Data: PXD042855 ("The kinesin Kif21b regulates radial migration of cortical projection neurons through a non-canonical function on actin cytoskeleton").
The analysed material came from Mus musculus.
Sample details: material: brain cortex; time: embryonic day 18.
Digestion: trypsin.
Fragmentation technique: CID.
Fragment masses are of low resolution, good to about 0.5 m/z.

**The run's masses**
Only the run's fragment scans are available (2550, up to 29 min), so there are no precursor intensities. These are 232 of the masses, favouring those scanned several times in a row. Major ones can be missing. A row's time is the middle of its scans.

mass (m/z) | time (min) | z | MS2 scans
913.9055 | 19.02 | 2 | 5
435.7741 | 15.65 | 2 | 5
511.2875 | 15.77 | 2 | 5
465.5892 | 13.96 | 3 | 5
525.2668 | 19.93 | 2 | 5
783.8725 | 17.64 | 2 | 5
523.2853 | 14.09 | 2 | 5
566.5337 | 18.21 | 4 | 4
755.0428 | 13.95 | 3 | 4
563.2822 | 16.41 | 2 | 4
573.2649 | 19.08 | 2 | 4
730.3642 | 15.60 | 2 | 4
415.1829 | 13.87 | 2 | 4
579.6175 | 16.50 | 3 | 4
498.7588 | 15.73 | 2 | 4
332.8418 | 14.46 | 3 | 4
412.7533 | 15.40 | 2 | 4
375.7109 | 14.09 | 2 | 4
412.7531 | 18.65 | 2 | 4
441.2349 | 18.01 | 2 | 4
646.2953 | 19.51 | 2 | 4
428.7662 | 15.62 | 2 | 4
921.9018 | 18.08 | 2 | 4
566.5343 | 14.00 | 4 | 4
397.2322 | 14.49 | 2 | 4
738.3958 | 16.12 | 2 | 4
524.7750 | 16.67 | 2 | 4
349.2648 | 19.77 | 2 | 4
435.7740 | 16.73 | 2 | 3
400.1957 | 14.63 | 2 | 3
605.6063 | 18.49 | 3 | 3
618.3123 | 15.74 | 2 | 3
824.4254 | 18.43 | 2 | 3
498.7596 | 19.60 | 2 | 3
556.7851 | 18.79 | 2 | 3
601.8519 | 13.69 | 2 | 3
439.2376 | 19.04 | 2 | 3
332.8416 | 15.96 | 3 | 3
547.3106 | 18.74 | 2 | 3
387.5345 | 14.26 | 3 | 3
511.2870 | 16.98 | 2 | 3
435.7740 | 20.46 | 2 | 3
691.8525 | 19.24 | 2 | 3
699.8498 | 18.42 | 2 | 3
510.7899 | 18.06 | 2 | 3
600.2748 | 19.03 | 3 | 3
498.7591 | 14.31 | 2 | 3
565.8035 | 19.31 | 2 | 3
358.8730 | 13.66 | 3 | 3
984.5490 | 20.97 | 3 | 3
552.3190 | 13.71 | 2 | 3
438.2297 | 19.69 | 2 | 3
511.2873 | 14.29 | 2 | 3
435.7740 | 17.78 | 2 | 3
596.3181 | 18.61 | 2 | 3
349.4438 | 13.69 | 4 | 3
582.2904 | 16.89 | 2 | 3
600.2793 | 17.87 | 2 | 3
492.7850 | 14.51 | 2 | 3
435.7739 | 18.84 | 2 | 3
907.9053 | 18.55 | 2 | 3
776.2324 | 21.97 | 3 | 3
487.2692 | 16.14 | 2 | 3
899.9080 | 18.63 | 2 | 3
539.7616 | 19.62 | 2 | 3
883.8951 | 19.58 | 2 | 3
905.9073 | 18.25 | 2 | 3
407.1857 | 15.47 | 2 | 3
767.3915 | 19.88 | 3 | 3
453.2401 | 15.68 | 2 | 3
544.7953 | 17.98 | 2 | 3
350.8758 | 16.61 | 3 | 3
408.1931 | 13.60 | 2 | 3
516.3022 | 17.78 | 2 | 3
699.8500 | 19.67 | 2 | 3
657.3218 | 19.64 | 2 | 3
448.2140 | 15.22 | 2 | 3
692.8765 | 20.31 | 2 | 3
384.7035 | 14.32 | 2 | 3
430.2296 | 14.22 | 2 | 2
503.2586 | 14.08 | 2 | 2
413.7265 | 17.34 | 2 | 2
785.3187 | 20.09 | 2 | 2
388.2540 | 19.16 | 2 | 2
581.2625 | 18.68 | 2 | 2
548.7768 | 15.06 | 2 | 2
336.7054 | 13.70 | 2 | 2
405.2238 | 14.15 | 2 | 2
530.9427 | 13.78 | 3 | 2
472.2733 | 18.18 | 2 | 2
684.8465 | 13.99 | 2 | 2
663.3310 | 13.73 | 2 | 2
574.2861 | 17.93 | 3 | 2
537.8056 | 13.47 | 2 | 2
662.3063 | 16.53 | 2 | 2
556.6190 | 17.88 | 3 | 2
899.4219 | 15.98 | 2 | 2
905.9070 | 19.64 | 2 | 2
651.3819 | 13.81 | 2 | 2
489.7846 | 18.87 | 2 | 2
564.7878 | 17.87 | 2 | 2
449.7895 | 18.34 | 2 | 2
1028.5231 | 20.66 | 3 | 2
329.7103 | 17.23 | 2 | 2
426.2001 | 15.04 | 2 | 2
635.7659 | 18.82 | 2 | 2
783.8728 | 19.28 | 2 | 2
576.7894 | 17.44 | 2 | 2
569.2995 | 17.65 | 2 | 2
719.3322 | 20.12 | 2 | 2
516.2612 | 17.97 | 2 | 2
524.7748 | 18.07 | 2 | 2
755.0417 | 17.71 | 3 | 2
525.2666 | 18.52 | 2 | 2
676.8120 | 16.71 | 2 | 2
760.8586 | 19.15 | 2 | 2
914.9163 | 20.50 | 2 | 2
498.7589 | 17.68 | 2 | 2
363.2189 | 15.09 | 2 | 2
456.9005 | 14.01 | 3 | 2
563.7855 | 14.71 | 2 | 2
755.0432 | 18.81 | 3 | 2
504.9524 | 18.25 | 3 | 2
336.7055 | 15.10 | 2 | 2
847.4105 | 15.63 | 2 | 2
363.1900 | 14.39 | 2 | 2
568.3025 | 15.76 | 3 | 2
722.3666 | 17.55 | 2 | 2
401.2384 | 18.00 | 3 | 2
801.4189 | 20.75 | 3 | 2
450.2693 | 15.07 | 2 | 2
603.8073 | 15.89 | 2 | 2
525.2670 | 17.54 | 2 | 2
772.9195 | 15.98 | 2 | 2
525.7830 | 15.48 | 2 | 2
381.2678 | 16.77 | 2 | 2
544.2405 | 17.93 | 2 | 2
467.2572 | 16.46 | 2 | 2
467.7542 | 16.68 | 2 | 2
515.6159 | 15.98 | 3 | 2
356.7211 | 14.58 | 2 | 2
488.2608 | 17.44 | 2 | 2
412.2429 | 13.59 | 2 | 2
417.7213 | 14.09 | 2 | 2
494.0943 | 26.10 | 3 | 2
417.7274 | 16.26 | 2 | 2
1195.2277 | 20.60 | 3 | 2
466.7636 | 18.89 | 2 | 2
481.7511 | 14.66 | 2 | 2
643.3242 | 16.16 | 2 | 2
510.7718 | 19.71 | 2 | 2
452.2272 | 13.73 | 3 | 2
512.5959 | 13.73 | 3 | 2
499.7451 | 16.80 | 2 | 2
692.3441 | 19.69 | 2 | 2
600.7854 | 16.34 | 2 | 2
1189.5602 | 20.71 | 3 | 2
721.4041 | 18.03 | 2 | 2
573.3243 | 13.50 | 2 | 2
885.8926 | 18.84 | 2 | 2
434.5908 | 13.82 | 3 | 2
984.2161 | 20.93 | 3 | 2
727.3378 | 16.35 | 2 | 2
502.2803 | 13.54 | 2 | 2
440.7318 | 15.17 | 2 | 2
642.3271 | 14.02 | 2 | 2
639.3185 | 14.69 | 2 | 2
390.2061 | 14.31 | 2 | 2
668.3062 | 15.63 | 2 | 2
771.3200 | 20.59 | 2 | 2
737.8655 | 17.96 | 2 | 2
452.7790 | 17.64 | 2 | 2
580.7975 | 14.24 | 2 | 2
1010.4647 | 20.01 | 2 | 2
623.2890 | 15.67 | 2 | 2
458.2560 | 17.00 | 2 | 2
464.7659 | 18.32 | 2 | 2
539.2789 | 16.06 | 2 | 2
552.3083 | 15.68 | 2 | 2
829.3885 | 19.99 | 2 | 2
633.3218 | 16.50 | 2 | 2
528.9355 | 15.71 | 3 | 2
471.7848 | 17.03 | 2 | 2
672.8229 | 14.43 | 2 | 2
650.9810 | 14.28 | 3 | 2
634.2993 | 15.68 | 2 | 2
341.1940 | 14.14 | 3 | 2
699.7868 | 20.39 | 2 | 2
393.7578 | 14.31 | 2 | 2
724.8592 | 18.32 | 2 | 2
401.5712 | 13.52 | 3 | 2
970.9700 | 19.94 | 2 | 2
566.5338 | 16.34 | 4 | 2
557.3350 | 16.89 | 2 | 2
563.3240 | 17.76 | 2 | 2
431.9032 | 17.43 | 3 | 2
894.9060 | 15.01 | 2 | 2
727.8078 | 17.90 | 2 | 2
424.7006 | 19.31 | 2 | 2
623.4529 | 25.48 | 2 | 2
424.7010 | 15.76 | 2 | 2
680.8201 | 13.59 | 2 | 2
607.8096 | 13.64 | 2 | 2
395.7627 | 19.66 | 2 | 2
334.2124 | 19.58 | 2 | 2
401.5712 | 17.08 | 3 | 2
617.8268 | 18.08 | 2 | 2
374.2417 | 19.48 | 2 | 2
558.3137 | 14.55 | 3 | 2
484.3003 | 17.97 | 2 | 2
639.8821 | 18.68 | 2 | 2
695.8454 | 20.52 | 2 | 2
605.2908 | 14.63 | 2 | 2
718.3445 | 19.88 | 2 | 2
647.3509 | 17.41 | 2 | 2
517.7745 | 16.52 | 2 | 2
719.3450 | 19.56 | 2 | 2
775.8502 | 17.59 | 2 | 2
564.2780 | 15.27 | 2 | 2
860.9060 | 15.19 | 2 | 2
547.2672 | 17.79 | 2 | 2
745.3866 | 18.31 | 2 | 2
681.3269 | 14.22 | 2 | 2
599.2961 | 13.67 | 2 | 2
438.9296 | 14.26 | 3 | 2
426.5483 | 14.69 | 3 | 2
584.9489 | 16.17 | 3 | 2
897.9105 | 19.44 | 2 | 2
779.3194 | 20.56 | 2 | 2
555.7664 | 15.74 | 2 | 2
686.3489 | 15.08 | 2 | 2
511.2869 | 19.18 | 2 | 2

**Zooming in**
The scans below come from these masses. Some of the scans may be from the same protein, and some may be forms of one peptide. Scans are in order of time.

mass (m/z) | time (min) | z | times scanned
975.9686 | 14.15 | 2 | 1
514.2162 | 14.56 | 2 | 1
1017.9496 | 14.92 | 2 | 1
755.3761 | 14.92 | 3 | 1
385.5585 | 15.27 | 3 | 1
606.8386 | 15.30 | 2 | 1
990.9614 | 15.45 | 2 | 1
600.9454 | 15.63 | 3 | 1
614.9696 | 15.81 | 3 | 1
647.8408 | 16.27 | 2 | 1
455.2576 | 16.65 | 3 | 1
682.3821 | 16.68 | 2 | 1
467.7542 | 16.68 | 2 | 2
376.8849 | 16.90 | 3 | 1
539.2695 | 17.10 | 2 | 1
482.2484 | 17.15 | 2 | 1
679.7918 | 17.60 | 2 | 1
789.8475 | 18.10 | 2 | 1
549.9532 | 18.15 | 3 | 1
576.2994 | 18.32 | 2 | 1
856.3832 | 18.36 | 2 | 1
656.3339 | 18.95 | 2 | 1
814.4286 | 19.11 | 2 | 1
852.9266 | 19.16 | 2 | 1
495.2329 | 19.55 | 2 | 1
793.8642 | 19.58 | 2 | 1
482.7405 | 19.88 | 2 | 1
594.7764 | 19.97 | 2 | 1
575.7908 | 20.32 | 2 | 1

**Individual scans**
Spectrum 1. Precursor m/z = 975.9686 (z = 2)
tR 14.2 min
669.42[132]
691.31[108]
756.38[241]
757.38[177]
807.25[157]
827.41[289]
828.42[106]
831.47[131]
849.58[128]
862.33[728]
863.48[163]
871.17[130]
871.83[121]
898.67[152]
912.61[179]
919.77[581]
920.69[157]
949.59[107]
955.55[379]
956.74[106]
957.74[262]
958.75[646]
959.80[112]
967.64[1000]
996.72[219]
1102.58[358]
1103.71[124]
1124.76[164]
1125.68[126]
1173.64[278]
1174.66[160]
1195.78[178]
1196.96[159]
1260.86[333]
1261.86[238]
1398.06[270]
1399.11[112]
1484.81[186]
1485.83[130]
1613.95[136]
Interpretation: LPQQSHSAFGAASSSSGFGK
Estimated confidence: secure
Assigned peaks: y7 = 669.42, b6 = 691.31, y8 = 756.38, y17^2 = 807.25, y9 = 827.41, y9 isotope = 828.42, b8-H2O = 831.47, b8 = 849.58, y18-H2O^2 = 862.33, y18^2 = 871.17, y10 = 898.67, y19^2 = 919.77, y11 = 955.55, y11 isotope = 956.74, b9 = 996.72, y12 = 1102.58, y12 isotope = 1103.71, b11 = 1124.76, b11 isotope = 1125.68, y13 = 1173.64, y13 isotope = 1174.66, b12 = 1195.78, b12 isotope = 1196.96, y14 = 1260.86, y14 isotope = 1261.86, y16 = 1484.81, y16 isotope = 1485.83

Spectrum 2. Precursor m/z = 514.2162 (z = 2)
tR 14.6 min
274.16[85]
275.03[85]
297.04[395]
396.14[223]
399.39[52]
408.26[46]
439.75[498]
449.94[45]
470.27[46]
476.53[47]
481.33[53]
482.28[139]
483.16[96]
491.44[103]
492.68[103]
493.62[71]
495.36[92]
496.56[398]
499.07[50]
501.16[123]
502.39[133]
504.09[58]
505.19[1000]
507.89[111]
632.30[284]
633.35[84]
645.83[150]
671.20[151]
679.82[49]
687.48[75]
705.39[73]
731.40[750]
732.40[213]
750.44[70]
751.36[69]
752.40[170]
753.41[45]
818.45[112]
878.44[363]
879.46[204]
Interpretation: KDC[Carbamidomethyl]EVVM[Oxidation]M
Estimated confidence: secure
Assigned peaks: y2 = 297.04, y3 = 396.14, b7^2 = 439.75, y4 = 495.36, prec-H2O^2 = 505.19, b5 = 632.30, b5 isotope = 633.35, b6 = 731.40, b6 isotope = 732.40, b7 = 878.44, b7 isotope = 879.46

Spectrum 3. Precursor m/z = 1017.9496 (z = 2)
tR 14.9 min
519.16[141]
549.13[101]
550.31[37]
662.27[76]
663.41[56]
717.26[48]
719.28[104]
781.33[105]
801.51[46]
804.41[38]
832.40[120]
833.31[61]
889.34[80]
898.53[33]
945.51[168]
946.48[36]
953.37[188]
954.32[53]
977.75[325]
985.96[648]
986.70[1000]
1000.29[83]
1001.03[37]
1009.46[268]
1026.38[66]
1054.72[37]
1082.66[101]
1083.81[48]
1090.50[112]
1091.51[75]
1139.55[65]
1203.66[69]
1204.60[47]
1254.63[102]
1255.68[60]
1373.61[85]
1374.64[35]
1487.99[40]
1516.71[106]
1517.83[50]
Interpretation: [Gln->pyro-Glu]-QEGHNLGLLHGDM[Oxidation]DQSER
Estimated confidence: secure
Assigned peaks: y4 = 519.16, b5 = 549.13, b5 isotope = 550.31, b6 = 662.27, b7 = 719.28, y6 = 781.33, a8 = 804.41, b8 = 832.40, b8 isotope = 833.31, b9 = 945.51, b9 isotope = 946.48, y8 = 953.37, y8 isotope = 954.32, b10 = 1082.66, b10 isotope = 1083.81, y9 = 1090.50, y9 isotope = 1091.51, b11 = 1139.55, y10 = 1203.66, y10 isotope = 1204.60, b12 = 1254.63, b12 isotope = 1255.68, y12 = 1373.61, y12 isotope = 1374.64, b14 = 1516.71, b14 isotope = 1517.83

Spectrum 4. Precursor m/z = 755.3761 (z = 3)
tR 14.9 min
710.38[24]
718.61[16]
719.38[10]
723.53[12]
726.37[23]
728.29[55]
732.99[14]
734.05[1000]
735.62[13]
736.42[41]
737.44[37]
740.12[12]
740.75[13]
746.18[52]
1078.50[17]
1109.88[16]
Interpretation: unknown

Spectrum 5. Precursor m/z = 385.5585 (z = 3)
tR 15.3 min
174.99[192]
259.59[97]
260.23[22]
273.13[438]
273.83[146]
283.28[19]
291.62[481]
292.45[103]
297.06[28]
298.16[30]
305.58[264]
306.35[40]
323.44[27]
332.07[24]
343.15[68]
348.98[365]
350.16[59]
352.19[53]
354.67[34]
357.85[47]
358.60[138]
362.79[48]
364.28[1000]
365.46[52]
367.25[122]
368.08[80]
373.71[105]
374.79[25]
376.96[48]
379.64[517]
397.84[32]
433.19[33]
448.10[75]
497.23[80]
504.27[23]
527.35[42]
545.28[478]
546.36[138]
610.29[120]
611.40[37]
Interpretation: M[Oxidation]LHVLPSTIK
Estimated confidence: secure
Assigned peaks: y2 = 260.23, y5^2 = 273.13, b5^2 = 305.58, y3-H2O = 343.15, b7^2 = 397.84, b4 = 497.23, y9^2 = 504.27, y5 = 545.28, y5 isotope = 546.36, b5 = 610.29, b5 isotope = 611.40

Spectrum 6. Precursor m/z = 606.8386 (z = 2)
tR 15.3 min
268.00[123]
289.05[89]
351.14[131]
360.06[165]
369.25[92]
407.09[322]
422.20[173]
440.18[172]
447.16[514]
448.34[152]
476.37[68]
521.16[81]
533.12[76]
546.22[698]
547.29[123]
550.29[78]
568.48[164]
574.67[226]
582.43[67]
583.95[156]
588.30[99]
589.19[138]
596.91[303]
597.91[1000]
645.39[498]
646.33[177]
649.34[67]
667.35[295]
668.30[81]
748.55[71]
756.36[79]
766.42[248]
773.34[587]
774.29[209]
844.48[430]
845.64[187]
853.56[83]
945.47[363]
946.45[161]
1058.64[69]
Interpretation: PGLTAQVVSAGGR
Estimated confidence: secure
Assigned peaks: b3 = 268.00, y3 = 289.05, b4-H2O = 351.14, y4 = 360.06, b4 = 369.25, b5-H2O = 422.20, b5 = 440.18, y5 = 447.16, y5 isotope = 448.34, y6 = 546.22, y6 isotope = 547.29, b6-H2O = 550.29, prec-H2O^2 = 597.91, y7 = 645.39, y7 isotope = 646.33, b7-H2O = 649.34, b7 = 667.35, b7 isotope = 668.30, b8-H2O = 748.55, y8-NH3 = 756.36, b8 = 766.42, y8 = 773.34, y8 isotope = 774.29, y9 = 844.48, y9 isotope = 845.64, b9 = 853.56, y10 = 945.47, y10 isotope = 946.45, y11 = 1058.64

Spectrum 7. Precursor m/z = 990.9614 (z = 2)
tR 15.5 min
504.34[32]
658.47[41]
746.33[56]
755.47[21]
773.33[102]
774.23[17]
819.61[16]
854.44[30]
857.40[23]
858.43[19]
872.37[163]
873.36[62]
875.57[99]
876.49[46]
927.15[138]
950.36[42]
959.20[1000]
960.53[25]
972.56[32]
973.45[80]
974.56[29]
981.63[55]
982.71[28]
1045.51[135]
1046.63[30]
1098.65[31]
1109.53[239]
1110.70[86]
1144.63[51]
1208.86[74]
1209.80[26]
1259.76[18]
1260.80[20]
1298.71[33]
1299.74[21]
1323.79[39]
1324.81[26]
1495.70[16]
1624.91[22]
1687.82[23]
Interpretation: KEVEGDDVPESIM[Oxidation]LEM[Oxidation]K
Estimated confidence: secure
Assigned peaks: b6 = 658.47, b7-H2O = 755.47, b7 = 773.33, b7 isotope = 774.23, b8-H2O = 854.44, b8 = 872.37, b8 isotope = 873.36, y16^2 = 927.15, b10 = 1098.65, y9 = 1109.53, y9 isotope = 1110.70, y10 = 1208.86, y10 isotope = 1209.80, b12 = 1298.71, b12 isotope = 1299.74, y11 = 1323.79, y11 isotope = 1324.81, y13 = 1495.70, y14 = 1624.91, b15 = 1687.82

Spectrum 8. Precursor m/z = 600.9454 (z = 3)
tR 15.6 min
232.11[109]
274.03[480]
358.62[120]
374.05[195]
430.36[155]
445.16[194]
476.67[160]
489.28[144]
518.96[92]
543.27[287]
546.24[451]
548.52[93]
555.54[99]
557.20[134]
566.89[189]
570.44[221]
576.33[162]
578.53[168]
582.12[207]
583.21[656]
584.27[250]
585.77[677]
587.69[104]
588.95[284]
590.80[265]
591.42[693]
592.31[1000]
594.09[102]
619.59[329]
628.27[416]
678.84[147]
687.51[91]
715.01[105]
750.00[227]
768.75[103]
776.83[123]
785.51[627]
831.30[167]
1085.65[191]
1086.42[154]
Interpretation: PAM[Oxidation]EPGNGSLDLGGDAAGR
Estimated confidence: probable
Assigned peaks: y2 = 232.11, y6^2 = 274.03, y8^2 = 358.62, y4 = 374.05, b4 = 445.16, b10-H2O^2 = 476.67, y5 = 489.28, b11^2 = 543.27, y6 = 546.24, b12-H2O^2 = 590.80, b13-H2O^2 = 619.59, b13^2 = 628.27, y15^2 = 678.84, b16^2 = 750.00, b17^2 = 785.51, y9 = 831.30

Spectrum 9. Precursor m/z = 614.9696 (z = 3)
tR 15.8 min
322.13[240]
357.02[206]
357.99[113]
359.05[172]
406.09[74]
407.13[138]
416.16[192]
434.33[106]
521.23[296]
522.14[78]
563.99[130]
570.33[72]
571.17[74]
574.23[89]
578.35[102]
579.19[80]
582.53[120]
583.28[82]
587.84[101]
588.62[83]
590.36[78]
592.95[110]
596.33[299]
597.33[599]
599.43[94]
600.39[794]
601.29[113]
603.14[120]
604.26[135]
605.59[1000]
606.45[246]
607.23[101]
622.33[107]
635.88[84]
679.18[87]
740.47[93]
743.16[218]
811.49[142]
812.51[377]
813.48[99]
Interpretation: no confident match

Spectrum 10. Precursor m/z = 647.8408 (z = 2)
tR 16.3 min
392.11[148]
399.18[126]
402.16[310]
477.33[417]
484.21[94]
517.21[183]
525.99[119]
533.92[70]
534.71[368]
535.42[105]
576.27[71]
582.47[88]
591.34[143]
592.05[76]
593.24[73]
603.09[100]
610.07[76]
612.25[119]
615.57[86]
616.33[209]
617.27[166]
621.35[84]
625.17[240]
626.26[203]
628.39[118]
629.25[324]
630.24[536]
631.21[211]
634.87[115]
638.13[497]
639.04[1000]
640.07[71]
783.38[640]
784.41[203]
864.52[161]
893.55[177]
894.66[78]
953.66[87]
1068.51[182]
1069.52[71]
Interpretation: LLDGLHEDLNR
Estimated confidence: secure
Assigned peaks: y6^2 = 392.11, b4 = 399.18, y3 = 402.16, y8^2 = 477.33, y4 = 517.21, y9^2 = 534.71, y10-H2O^2 = 582.47, y10^2 = 591.34, a6 = 621.35, y5-NH3 = 629.25, prec-H2O^2 = 639.04, y6 = 783.38, y6 isotope = 784.41, b8 = 893.55, b8 isotope = 894.66, y9 = 1068.51, y9 isotope = 1069.52

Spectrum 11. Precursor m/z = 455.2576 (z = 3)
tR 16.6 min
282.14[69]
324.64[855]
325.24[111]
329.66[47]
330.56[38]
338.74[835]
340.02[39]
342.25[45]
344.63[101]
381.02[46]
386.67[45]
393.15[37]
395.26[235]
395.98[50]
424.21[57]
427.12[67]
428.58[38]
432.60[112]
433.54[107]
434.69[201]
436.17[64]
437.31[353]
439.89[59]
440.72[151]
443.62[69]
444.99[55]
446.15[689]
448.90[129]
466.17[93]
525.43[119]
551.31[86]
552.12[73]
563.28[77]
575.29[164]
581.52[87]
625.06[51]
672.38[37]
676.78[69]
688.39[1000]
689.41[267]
Interpretation: LHSQPILEDLAK
Estimated confidence: probable
Assigned peaks: b5^2 = 282.14, b6^2 = 338.74, y6^2 = 344.63, b7^2 = 395.26, y8-H2O^2 = 440.72, y4 = 446.15, b4 = 466.17, b5 = 563.28, y5 = 575.29, y6 = 688.39, y6 isotope = 689.41

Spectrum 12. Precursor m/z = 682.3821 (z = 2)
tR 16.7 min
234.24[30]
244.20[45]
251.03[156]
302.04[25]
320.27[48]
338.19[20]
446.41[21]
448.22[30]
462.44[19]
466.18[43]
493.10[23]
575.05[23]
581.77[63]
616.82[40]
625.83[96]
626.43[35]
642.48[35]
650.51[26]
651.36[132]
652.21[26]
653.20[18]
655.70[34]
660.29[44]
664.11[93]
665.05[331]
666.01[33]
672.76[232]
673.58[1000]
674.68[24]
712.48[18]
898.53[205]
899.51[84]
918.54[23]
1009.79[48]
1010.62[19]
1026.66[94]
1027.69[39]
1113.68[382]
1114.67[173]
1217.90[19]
Interpretation: LHSQPILEDLAK
Estimated confidence: secure
Assigned peaks: b2 = 251.03, b3-H2O = 320.27, b3 = 338.19, y4 = 446.41, b4-H2O = 448.22, b4 = 466.18, y11-H2O^2 = 616.82, y11^2 = 625.83, prec-H2O^2 = 673.58, y8 = 898.53, y8 isotope = 899.51, b8 = 918.54, y9 = 1026.66, y9 isotope = 1027.69, y10 = 1113.68, y10 isotope = 1114.67

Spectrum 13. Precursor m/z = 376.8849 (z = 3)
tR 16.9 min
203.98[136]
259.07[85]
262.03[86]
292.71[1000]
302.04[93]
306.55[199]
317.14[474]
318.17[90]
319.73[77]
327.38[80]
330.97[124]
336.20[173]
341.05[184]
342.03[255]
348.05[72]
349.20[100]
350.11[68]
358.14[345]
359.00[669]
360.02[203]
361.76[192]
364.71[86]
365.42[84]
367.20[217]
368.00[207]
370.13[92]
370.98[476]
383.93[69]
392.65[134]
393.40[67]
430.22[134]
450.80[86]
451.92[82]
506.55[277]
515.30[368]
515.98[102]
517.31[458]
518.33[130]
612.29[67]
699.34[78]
Interpretation: VEHFVSILGK
Estimated confidence: secure
Assigned peaks: y2 = 203.98, y5^2 = 259.07, b5^2 = 306.55, y3 = 317.14, b3-H2O = 348.05, prec-H2O^3 = 370.98, y4 = 430.22, y8^2 = 450.80, y9^2 = 515.30, y5 = 517.31, y5 isotope = 518.33, b5 = 612.29, b6 = 699.34

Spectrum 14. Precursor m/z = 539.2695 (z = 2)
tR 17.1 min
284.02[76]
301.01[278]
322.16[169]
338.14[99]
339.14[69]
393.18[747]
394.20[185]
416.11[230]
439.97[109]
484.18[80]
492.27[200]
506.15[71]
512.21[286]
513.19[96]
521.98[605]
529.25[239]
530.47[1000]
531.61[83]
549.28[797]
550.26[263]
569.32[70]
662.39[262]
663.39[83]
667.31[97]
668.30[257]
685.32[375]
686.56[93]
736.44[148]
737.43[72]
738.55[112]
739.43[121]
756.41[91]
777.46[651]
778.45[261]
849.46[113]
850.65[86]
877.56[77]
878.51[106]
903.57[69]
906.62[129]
Interpretation: NGEDLGVAFR
Estimated confidence: secure
Assigned peaks: b3-NH3 = 284.02, b3 = 301.01, y2 = 322.16, y3 = 393.18, y3 isotope = 394.20, b4 = 416.11, y4 = 492.27, b5-NH3 = 512.21, b5-NH3 isotope = 513.19, b5 = 529.25, prec-H2O^2 = 530.47, y5 = 549.28, y5 isotope = 550.26, b6-NH3 = 569.32, y6 = 662.39, y6 isotope = 663.39, b7-H2O = 667.31, b7-NH3 = 668.30, b7 = 685.32, b8 = 756.41, y7 = 777.46, y7 isotope = 778.45, b9 = 903.57

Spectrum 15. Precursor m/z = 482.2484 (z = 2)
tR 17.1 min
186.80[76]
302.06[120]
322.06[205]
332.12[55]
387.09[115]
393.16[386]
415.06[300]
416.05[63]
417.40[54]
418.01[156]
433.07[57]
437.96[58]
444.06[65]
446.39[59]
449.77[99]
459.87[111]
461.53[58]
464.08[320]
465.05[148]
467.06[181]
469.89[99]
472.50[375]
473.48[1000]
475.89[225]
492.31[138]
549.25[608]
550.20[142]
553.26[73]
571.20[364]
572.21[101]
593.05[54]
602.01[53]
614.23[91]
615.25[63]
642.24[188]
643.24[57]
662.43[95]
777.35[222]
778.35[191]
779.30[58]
Against scan 14, the neutral mass is about 114.04 Da lighter. Recurring here: that scan's y2, y3, y4, y5, y6 and y7. Moved by the same mass: that scan's b4 to 302.06 (b3 here), b5 to 415.06 (b4 here), b7 to 571.20 (b6 here), b8 to 642.24 (b7 here).
Interpretation: GEDLGVAFR
Estimated confidence: secure
Assigned peaks: b3 = 302.06, y2 = 322.06, a4 = 387.09, y3 = 393.16, b4 = 415.06, b4 isotope = 416.05, a5 = 444.06, prec-H2O^2 = 473.48, y4 = 492.31, y5 = 549.25, y5 isotope = 550.20, b6-H2O = 553.26, b6 = 571.20, b6 isotope = 572.21, a7 = 614.23, b7 = 642.24, b7 isotope = 643.24, y6 = 662.43, y7 = 777.35

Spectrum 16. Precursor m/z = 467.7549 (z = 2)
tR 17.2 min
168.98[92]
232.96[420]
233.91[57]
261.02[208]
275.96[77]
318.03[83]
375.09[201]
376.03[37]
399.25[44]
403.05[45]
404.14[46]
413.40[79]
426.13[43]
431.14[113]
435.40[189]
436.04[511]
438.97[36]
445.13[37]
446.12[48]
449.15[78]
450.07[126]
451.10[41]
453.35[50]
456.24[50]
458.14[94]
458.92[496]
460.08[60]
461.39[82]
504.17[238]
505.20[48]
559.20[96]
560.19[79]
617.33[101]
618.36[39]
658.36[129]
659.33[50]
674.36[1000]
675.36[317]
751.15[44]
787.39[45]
Interpretation: M[Oxidation]IGLESLR
Estimated confidence: secure
Assigned peaks: a2 = 232.96, b2 = 261.02, b3 = 318.03, y3 = 375.09, y3 isotope = 376.03, b4 = 431.14, prec-H2O^2 = 458.92, y4 = 504.17, y4 isotope = 505.20, b5 = 560.19, y5 = 617.33, y5 isotope = 618.36, y6 = 674.36, y6 isotope = 675.36, y7 = 787.39

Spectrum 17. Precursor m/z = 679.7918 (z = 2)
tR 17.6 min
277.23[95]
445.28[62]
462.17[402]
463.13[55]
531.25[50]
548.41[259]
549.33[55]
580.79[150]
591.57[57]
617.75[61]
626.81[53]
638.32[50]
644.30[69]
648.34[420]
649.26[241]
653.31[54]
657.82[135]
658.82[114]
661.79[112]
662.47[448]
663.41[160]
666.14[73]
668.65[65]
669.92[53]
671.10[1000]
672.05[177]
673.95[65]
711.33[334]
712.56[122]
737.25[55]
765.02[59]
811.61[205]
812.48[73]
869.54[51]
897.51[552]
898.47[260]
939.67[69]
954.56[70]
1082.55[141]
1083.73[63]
Interpretation: AYGQQYWGQSGN
Estimated confidence: secure
Assigned peaks: y3 = 277.23, y5-NH3 = 445.28, y5 = 462.17, y5 isotope = 463.13, b5-NH3 = 531.25, b5 = 548.41, b5 isotope = 549.33, y6 = 648.34, prec-H2O^2 = 671.10, b6 = 711.33, y7 = 811.61, y7 isotope = 812.48, a7 = 869.54, b7 = 897.51, b7 isotope = 898.47, y8 = 939.67, b8 = 954.56, b9 = 1082.55, b9 isotope = 1083.73

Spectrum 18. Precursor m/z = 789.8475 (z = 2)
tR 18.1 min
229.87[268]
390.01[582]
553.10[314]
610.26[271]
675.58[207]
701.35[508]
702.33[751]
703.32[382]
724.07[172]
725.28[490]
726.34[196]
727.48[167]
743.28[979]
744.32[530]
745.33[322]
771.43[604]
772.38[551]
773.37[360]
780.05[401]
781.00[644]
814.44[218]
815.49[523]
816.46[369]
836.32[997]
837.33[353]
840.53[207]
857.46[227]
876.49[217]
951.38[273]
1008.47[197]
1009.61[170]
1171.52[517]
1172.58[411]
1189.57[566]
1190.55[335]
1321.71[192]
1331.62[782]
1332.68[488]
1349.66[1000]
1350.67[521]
Interpretation: EKLGAEDPWYC[Carbamidomethyl]PN
Estimated confidence: secure
Assigned peaks: y2 = 229.87, y3 = 390.01, y4 = 553.10, b6-H2O = 610.26, b11^2 = 675.58, b12^2 = 724.07, y12^2 or b7-H2O = 725.28, b7 = 743.28, b7 isotope = 744.32, prec-H2O^2 = 781.00, y6 = 836.32, y6 isotope = 837.33, b8 = 840.53, y7 = 951.38, b9-H2O = 1008.47, b10-H2O = 1171.52, b10-H2O isotope = 1172.58, b10 = 1189.57, b10 isotope = 1190.55, y11 = 1321.71, b11-H2O = 1331.62, b11-H2O isotope = 1332.68, b11 = 1349.66, b11 isotope = 1350.67

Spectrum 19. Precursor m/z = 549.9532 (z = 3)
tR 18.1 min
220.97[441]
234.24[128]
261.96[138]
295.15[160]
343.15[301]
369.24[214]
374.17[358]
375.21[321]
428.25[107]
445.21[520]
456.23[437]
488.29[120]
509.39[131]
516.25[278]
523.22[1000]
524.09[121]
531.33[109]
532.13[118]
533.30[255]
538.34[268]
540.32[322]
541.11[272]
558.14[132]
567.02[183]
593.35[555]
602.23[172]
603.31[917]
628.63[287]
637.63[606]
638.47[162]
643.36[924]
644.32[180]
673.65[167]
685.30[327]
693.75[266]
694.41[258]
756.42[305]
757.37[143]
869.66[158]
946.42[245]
Interpretation: NFILDQTNVSAAAQR
Estimated confidence: secure
Assigned peaks: b2 = 261.96, y3 = 374.17, y4-NH3 = 428.25, y4 = 445.21, b4 = 488.29, y5 = 516.25, y10^2 or b9^2 = 523.22, b10^2 = 567.02, b11-H2O^2 = 593.35, b11^2 = 602.23, y6 or b5 = 603.31, y12^2 or b12^2 = 637.63, b13^2 = 673.65, y13^2 = 693.75, b8 = 946.42

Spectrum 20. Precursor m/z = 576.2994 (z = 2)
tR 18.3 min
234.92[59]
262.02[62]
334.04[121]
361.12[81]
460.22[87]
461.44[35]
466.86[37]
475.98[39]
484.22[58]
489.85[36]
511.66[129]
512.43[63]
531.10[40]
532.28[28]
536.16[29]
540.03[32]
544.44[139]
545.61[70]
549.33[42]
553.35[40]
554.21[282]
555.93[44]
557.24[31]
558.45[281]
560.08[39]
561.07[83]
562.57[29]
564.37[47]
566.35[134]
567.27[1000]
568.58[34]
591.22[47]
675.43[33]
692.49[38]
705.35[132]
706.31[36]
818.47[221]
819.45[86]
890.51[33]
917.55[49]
Interpretation: M[Oxidation]SVLNMVVSR
Estimated confidence: secure
Assigned peaks: b2 = 234.92, y2 = 262.02, b3 = 334.04, y3 = 361.12, y4 = 460.22, b5 = 561.07, prec-H2O^2 = 567.27, y5 = 591.22, y6 = 705.35, y6 isotope = 706.31, y7 = 818.47, y7 isotope = 819.45, b8 = 890.51, y8 = 917.55

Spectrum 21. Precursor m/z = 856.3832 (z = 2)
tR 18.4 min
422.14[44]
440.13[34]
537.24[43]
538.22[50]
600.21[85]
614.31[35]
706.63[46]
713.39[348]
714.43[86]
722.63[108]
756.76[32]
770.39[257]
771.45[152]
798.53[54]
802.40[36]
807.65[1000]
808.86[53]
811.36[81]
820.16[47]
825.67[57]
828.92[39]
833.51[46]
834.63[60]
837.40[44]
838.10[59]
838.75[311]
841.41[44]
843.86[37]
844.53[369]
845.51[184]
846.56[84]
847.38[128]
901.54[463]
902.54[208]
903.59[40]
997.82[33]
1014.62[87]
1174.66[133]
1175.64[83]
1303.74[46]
Interpretation: AVS[Phospho]AEC[Carbamidomethyl]LGPPLDSSTK
Estimated confidence: secure
Assigned peaks: y4 = 422.14, y5 = 537.24, b5 = 538.22, b6-H3PO4 = 600.21, b7-H3PO4 = 713.39, b7-H3PO4 isotope = 714.43, y14-H3PO4^2 = 722.63, b8-H3PO4 = 770.39, b8-H3PO4 isotope = 771.45, prec-H3PO4^2 = 807.65, b7 = 811.36, y8 = 844.53, y8 isotope = 845.51, prec-H2O^2 = 847.38, y9 = 901.54, y9 isotope = 902.54, y10 = 1014.62, y11 = 1174.66, y12 = 1303.74

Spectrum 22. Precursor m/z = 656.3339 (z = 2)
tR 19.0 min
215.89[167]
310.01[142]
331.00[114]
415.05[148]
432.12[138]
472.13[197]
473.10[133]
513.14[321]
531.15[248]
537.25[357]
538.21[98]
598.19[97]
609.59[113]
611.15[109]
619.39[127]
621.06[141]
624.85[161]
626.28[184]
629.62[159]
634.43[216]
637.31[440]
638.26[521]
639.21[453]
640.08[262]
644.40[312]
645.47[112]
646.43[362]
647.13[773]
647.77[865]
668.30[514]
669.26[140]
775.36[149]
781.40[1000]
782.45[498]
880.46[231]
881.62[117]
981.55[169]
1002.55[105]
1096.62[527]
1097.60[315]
Interpretation: SQDTVLMNLYK
Estimated confidence: secure
Assigned peaks: y2 = 310.01, b3 = 331.00, b4-NH3 = 415.05, b4 = 432.12, b5-H2O = 513.14, b5 = 531.15, y4 = 537.25, y4 isotope = 538.21, b6-H2O = 626.28, b6 = 644.40, b6 isotope = 645.47, prec-H2O^2 = 647.77, y5 = 668.30, y5 isotope = 669.26, b7 = 775.36, y6 = 781.40, y6 isotope = 782.45, y7 = 880.46, y7 isotope = 881.62, y8 = 981.55, b9 = 1002.55, y9 = 1096.62, y9 isotope = 1097.60

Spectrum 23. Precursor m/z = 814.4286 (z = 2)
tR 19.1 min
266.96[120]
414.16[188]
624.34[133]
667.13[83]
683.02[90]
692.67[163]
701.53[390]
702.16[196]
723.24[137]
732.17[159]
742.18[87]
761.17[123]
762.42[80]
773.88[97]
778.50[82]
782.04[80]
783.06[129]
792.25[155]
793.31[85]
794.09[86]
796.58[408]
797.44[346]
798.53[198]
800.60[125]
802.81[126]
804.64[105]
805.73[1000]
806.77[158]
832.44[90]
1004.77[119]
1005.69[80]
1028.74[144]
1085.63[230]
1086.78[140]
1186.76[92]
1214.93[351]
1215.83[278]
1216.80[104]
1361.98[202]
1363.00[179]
Interpretation: LISQTGPVHAPIFTM[Oxidation]
Estimated confidence: secure
Assigned peaks: y2 = 266.96, y3 = 414.16, y5 = 624.34, y13-H2O^2 = 692.67, y13^2 = 701.53, b14^2 = 732.17, b8-H2O = 778.50, b8 = 796.58, prec-H2O^2 = 805.73, y7 = 832.44, b10 = 1004.77, b10 isotope = 1005.69, y9 = 1028.74, y10 = 1085.63, y10 isotope = 1086.78, y11 = 1186.76, b12 = 1214.93, b12 isotope = 1215.83, b13 = 1361.98, b13 isotope = 1363.00

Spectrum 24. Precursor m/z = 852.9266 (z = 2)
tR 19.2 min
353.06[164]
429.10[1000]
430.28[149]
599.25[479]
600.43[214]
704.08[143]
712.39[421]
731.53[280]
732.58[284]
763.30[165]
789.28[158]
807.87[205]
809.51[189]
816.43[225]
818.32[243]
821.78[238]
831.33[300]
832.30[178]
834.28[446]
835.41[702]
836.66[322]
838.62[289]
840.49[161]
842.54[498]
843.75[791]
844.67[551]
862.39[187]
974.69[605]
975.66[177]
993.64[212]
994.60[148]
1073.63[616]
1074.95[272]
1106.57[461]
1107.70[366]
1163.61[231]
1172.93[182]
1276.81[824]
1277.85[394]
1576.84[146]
Compared with scan 2, this peptide measures about 677.42 Da heavier. Moved by the same mass: that scan's y2 to 974.69 (y10 here), y3 to 1073.63 (y11 here), y4 to 1172.93 (y12 here).
Interpretation: KDC[Carbamidomethyl]EVVMMIGLPGAGK
Estimated confidence: secure
Assigned peaks: y5 = 429.10, y5 isotope = 430.28, y7 = 599.25, y7 isotope = 600.43, y8 = 712.39, b6 or y14^2 = 731.53, y15^2 = 789.28, b7 = 862.39, y10 = 974.69, y10 isotope = 975.66, b8 = 993.64, b8 isotope = 994.60, y11 = 1073.63, b9 = 1106.57, b9 isotope = 1107.70, b10 = 1163.61, y12 = 1172.93, b11 = 1276.81, b11 isotope = 1277.85, y15 = 1576.84

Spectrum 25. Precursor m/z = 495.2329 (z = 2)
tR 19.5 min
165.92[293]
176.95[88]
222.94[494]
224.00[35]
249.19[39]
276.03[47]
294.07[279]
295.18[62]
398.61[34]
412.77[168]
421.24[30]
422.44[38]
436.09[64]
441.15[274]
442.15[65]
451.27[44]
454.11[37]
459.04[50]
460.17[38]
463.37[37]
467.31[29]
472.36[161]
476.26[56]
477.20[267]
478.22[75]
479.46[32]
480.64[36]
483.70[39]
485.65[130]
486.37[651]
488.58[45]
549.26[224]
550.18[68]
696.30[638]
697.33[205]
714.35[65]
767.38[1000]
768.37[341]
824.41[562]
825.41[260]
Interpretation: KM[Oxidation]C[Carbamidomethyl]LFAGF
Estimated confidence: secure
Assigned peaks: y1 = 165.92, y2 = 222.94, y3 = 294.07, b7^2 = 412.77, b3 = 436.09, y4 = 441.15, y4 isotope = 442.15, prec-H2O^2 = 486.37, b4 = 549.26, b4 isotope = 550.18, b5 = 696.30, b5 isotope = 697.33, y6 = 714.35, b6 = 767.38, b6 isotope = 768.37, b7 = 824.41, b7 isotope = 825.41

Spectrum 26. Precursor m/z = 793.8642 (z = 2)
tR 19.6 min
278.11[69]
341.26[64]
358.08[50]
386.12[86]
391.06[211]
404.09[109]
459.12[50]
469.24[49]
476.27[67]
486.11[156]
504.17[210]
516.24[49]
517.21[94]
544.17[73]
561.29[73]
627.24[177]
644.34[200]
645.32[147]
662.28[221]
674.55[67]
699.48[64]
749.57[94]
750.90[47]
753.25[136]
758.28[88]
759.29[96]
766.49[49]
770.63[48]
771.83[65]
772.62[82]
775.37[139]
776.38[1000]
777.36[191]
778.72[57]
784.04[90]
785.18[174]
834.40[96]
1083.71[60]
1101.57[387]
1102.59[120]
Interpretation: NNEQPGLC[Carbamidomethyl]GLSNLGN
Estimated confidence: probable
Assigned peaks: b3 = 358.08, b4-NH3 = 469.24, b4 = 486.11, y5 = 504.17, b7 = 753.25, y8 = 834.40, y11 = 1101.57, y11 isotope = 1102.59

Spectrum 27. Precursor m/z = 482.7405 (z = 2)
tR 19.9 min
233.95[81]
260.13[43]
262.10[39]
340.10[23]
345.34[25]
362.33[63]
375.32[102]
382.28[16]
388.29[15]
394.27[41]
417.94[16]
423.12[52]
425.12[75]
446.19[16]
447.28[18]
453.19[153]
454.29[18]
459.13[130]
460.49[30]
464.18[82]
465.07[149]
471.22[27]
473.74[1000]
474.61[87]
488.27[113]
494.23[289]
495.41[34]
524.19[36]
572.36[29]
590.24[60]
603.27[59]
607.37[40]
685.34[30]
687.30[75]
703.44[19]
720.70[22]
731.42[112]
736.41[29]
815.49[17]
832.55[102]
Interpretation: NFILDQTN
Estimated confidence: secure
Assigned peaks: y2 = 233.95, b2 = 262.10, y3 = 362.33, b3 = 375.32, y4-H2O = 459.13, b4-NH3 = 471.22, prec-H2O^2 = 473.74, b4 = 488.27, y5-H2O = 572.36, y5 = 590.24, b5 = 603.27, y6-H2O = 685.34, b6 = 731.42, b7 = 832.55

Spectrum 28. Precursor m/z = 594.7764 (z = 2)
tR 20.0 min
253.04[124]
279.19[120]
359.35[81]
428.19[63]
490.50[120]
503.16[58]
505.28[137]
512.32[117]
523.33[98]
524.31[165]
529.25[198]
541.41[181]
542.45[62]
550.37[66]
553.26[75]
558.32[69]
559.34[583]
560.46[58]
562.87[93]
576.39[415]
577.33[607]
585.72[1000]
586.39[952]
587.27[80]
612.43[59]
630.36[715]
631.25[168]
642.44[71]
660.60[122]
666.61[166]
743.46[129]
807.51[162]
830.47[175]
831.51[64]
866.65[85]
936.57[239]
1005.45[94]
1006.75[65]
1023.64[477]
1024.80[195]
Interpretation: LSASSLTM[Oxidation]ESF
Estimated confidence: secure
Assigned peaks: b4 = 359.35, b5-H2O = 428.19, y4-NH3 = 512.32, y4 = 529.25, b6-H2O = 541.41, b6-H2O isotope = 542.45, b6 = 559.34, b6 isotope = 560.46, prec-H2O^2 = 585.72, y5-H2O = 612.43, y5 = 630.36, y5 isotope = 631.25, b7-H2O = 642.44, b7 = 660.60, y6 = 743.46, b8 = 807.51, y7 = 830.47, y7 isotope = 831.51, b9 = 936.57, b10 = 1023.64, b10 isotope = 1024.80

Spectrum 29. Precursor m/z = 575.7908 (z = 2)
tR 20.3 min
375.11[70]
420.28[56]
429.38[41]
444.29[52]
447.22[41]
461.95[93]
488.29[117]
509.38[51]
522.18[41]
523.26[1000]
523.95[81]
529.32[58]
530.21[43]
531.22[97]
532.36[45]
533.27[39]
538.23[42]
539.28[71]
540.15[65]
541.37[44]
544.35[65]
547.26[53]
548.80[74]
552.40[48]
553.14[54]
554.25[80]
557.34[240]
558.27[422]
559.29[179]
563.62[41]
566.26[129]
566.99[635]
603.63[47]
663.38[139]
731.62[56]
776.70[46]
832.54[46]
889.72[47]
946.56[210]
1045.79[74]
Against scan 27, the neutral mass is about 186.10 Da heavier. Recurring here: scan 27's b3, b4, b6 and b7. Moved by the same mass: that scan's y2 to 420.28 (y4 here).
Interpretation: NFILDQTNVS
Estimated confidence: secure
Assigned peaks: b3 = 375.11, y4 = 420.28, b4 = 488.29, y5-NH3 = 531.22, y5-NH3 isotope = 532.36, prec-H2O^2 = 566.99, y6 = 663.38, b6 = 731.62, b7 = 832.54, y8 = 889.72, b8 = 946.56, b9 = 1045.79

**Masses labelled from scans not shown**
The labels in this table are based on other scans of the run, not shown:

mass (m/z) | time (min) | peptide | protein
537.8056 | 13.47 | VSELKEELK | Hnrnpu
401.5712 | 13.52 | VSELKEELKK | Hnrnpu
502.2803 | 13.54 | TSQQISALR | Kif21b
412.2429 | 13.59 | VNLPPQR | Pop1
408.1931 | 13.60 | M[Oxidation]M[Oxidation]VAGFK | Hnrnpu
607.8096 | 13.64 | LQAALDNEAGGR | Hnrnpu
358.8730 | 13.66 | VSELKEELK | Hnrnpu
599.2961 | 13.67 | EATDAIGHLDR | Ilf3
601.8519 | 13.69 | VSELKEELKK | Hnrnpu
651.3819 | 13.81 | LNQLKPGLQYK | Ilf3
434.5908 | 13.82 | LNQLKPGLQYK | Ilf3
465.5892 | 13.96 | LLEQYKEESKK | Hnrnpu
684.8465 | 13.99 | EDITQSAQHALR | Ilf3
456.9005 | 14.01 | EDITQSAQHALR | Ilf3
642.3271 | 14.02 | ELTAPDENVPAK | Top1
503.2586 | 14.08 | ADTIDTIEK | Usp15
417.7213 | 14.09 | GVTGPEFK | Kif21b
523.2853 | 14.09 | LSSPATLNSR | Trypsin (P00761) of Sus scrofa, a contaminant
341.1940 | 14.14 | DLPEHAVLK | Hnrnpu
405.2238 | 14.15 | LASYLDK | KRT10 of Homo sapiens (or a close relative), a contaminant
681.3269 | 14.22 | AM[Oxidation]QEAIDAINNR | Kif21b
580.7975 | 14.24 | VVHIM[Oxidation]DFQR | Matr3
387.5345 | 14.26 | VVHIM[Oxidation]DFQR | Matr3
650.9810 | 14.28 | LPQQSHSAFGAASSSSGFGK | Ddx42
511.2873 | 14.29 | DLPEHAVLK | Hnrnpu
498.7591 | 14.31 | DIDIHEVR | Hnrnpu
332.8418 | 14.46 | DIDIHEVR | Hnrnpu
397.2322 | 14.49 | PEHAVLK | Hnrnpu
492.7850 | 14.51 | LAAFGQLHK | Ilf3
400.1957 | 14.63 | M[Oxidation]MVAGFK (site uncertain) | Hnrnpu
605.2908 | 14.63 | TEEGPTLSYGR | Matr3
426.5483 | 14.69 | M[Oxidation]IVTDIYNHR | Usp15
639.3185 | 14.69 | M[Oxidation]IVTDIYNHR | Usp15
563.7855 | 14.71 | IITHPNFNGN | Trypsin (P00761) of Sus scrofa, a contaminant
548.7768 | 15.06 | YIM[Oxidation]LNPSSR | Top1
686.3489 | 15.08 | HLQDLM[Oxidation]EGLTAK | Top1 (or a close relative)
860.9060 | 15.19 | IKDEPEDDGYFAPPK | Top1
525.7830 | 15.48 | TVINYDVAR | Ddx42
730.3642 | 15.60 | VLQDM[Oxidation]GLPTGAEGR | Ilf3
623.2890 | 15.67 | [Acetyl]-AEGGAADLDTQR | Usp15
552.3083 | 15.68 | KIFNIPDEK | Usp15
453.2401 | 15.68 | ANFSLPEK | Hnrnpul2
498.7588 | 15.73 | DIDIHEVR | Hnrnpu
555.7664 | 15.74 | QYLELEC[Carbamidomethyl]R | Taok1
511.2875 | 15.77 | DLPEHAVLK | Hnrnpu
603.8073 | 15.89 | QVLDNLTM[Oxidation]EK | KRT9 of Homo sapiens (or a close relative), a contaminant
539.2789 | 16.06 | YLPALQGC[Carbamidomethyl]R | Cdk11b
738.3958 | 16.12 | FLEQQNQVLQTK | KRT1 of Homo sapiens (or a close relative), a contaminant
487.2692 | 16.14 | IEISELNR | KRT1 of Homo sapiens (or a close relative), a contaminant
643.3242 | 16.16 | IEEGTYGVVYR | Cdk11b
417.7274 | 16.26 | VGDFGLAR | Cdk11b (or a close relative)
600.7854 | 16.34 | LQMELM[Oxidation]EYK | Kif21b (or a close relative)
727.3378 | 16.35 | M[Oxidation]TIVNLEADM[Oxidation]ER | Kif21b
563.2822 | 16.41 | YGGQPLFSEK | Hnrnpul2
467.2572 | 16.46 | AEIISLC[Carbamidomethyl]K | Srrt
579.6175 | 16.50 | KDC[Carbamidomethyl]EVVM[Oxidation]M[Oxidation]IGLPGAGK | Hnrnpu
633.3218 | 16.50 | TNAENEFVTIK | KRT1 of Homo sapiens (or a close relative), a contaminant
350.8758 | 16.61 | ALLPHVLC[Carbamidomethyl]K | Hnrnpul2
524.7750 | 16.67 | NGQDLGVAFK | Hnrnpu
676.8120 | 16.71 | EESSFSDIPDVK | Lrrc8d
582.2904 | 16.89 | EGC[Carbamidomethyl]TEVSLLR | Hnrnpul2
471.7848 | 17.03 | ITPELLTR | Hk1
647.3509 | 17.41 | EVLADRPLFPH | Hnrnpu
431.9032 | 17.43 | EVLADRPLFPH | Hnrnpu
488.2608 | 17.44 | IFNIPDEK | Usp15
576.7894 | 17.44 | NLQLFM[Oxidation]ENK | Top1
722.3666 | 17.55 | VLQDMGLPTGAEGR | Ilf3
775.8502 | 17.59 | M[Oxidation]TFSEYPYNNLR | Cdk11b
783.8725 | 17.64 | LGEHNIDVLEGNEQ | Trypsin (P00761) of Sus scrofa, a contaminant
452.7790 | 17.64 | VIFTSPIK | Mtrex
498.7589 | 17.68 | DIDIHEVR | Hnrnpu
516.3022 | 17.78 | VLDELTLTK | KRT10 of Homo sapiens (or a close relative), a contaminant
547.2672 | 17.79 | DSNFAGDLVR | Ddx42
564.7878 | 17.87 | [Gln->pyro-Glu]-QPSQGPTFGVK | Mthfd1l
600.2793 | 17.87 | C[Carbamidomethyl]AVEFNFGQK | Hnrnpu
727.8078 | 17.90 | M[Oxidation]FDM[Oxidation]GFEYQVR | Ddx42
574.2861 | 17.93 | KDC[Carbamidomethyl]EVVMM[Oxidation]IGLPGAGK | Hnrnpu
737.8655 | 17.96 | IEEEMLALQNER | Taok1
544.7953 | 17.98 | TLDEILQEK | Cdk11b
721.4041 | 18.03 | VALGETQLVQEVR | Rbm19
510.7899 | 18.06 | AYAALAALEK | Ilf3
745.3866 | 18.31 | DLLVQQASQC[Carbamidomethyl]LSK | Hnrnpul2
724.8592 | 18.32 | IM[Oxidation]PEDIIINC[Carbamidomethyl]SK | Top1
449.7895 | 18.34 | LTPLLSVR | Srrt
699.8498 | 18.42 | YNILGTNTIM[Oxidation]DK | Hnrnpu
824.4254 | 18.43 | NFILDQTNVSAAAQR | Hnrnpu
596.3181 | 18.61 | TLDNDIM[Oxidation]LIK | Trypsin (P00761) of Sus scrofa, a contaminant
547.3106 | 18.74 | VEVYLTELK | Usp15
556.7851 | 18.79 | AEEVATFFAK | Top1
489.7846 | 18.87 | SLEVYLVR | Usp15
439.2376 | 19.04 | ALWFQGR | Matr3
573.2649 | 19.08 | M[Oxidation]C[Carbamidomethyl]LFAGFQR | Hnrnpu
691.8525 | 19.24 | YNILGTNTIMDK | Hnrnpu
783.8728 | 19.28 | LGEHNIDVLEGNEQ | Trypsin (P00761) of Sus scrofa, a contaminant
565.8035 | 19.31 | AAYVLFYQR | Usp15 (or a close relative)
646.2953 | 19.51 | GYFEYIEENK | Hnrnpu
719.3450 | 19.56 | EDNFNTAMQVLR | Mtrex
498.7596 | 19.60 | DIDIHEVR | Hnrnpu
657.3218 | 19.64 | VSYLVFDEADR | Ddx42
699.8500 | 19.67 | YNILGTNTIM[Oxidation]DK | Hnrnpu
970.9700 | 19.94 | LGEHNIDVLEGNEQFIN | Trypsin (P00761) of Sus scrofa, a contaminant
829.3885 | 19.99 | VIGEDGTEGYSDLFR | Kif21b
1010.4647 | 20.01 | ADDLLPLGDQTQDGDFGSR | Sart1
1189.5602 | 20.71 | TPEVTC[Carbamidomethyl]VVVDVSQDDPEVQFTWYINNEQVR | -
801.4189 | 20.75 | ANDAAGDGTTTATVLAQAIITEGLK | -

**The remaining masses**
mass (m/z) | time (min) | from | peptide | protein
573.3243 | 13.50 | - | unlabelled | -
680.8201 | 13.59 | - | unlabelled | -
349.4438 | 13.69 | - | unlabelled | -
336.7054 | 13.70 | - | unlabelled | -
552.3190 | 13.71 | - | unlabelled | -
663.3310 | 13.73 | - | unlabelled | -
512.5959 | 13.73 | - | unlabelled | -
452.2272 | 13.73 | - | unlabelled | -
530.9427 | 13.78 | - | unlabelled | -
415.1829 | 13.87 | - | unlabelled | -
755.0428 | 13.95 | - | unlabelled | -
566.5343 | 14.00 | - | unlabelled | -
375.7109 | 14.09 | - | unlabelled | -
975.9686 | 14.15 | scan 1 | LPQQSHSAFGAASSSSGFGK | Ddx42
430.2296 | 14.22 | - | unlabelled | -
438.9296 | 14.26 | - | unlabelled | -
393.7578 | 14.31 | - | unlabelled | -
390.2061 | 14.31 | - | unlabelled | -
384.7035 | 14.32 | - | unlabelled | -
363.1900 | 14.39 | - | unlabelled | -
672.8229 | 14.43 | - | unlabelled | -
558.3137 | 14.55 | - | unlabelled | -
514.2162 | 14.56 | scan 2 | KDC[Carbamidomethyl]EVVM[Oxidation]M | Hnrnpu
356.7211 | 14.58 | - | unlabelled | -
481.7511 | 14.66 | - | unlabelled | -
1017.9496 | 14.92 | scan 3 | [Gln->pyro-Glu]-QEGHNLGLLHGDM[Oxidation]DQSER | Ddx42
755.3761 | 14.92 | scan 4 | unlabelled | -
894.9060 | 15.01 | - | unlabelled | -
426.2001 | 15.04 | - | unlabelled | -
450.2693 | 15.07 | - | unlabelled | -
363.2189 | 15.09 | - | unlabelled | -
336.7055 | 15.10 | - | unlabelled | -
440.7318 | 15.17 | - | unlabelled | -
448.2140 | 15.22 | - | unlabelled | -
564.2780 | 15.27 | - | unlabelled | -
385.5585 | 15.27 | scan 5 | M[Oxidation]LHVLPSTIK | Rbm19
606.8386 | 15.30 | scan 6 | PGLTAQVVSAGGR | Wdr6
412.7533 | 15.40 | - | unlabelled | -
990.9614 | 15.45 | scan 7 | KEVEGDDVPESIM[Oxidation]LEM[Oxidation]K | Hnrnpul2
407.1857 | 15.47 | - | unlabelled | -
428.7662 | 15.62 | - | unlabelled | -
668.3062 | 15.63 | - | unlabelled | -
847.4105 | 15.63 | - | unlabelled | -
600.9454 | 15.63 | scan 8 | PAM[Oxidation]EPGNGSLDLGGDAAGR | Hnrnpu
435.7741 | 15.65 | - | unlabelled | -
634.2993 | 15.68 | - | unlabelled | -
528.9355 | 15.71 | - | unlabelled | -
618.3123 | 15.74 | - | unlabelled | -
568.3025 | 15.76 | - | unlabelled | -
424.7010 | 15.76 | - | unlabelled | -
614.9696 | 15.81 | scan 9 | unlabelled | -
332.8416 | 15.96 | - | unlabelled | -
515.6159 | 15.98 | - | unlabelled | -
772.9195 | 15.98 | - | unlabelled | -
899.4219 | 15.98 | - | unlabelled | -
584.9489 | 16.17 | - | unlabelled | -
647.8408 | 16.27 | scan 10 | LLDGLHEDLNR | Usp15 (or a close relative)
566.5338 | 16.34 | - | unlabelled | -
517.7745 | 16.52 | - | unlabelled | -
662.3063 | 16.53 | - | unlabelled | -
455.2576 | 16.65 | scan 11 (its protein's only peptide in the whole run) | LHSQPILEDLAK | Polrmt (rests on one peptide)
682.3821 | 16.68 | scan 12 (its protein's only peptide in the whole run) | LHSQPILEDLAK | Polrmt (rests on one peptide)
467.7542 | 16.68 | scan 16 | M[Oxidation]IGLESLR | Lrrc8d
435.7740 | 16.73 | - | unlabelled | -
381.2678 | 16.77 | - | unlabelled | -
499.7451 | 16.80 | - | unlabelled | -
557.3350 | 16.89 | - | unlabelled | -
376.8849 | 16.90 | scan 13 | VEHFVSILGK | Lrrc8d
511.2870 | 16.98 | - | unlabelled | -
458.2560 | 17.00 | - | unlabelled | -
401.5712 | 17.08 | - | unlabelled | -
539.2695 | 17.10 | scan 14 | NGEDLGVAFR | Hnrnpul2
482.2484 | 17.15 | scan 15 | GEDLGVAFR | Hnrnpul2
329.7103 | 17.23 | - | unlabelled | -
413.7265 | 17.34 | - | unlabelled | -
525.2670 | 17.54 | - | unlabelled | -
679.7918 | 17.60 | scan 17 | AYGQQYWGQSGN | Hnrnpul2
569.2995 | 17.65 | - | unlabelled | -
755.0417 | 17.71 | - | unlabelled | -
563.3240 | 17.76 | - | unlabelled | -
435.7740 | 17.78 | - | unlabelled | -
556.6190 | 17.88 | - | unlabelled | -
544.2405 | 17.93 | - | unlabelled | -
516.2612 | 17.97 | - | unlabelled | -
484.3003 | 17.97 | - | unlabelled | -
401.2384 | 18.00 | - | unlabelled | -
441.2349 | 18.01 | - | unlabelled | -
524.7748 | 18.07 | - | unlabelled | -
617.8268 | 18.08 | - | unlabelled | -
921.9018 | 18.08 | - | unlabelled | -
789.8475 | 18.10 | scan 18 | EKLGAEDPWYC[Carbamidomethyl]PN | Usp15
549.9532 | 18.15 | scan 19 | NFILDQTNVSAAAQR | Hnrnpu
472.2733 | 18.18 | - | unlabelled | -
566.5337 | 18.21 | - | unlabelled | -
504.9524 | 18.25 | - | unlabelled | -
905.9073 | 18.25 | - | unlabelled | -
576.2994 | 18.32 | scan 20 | M[Oxidation]SVLNMVVSR | Tsr1
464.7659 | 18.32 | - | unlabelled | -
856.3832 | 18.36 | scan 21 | AVS[Phospho]AEC[Carbamidomethyl]LGPPLDSSTK | Kif21b
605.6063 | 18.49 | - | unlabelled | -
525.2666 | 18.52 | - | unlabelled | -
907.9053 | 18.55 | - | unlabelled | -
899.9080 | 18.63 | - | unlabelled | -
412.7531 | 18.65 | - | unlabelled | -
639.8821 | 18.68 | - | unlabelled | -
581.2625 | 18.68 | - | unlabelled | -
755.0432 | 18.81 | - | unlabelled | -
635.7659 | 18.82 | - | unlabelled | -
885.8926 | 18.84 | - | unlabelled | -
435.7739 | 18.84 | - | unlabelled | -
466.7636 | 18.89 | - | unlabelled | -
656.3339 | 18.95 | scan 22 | SQDTVLMNLYK | Tsr1
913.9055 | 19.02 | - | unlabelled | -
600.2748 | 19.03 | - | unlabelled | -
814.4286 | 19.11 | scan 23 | LISQTGPVHAPIFTM[Oxidation] | Ilf3
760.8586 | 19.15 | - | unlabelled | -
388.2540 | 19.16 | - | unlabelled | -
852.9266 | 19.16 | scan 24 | KDC[Carbamidomethyl]EVVMMIGLPGAGK | Hnrnpu
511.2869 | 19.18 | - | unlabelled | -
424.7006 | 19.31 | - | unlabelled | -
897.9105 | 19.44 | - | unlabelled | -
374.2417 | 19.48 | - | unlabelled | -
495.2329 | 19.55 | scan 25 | KM[Oxidation]C[Carbamidomethyl]LFAGF | Hnrnpu
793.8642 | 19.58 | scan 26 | NNEQPGLC[Carbamidomethyl]GLSNLGN | Usp15
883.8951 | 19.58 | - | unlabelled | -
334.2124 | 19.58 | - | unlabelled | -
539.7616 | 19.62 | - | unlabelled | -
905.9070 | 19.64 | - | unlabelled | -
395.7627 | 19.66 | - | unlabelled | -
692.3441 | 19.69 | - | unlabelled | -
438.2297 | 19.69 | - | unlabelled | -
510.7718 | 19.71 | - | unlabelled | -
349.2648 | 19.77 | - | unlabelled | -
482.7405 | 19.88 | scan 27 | NFILDQTN | Hnrnpu
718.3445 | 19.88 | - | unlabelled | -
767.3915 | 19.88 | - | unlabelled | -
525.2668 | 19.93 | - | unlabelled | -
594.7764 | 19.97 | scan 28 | LSASSLTM[Oxidation]ESF | Hnrnpu
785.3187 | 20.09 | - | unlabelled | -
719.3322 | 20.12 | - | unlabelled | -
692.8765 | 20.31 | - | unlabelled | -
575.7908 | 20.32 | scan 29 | NFILDQTNVS | Hnrnpu
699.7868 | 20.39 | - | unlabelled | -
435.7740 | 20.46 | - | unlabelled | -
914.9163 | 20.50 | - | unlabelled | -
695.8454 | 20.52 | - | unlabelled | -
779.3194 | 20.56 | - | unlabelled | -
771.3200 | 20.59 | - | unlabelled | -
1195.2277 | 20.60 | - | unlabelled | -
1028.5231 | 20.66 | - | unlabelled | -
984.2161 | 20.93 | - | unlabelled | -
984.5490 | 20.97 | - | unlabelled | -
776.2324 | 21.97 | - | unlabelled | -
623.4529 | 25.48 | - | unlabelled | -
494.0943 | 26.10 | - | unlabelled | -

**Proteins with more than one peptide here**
- Scans 1 and 3: 2 peptides of ATP-dependent RNA helicase DDX42 (Ddx42, Q810A7). These scans cover residues 31-50 and 520-537 of its 929 residues.
- Scans 2, 8, 19, 24, 25, 27, 28 and 29: 8 peptides of Heterogeneous nuclear ribonucleoprotein U (Hnrnpu, Q8VEK3). These scans cover residues 50-68, 282-292, 471-486, 552-566 and 568-575 of its 800 residues.
- Scans 7, 14, 15 and 17: 4 peptides of Heterogeneous nuclear ribonucleoprotein U-like protein 2 (Hnrnpul2, Q00PI9). These scans cover residues 377-386, 575-591 and 670-681 of its 745 residues.
- Scans 10, 18 and 26: 3 peptides of Ubiquitin carboxyl-terminal hydrolase 15 (Usp15, Q8R5H1). These scans cover residues 282-296, 388-398 and 799-811 of its 981 residues. 1 of the peptides could also come from a close relative.
- Scans 13 and 16: 2 peptides of Volume-regulated anion channel subunit LRRC8D (Lrrc8d, Q8BGR2). These scans cover residues 194-203 and 579-586 of its 859 residues.
- Scans 20 and 22: 2 peptides of Pre-rRNA-processing protein TSR1 homolog (Tsr1, Q5SWD9). These scans cover residues 590-599 and 760-770 of its 803 residues.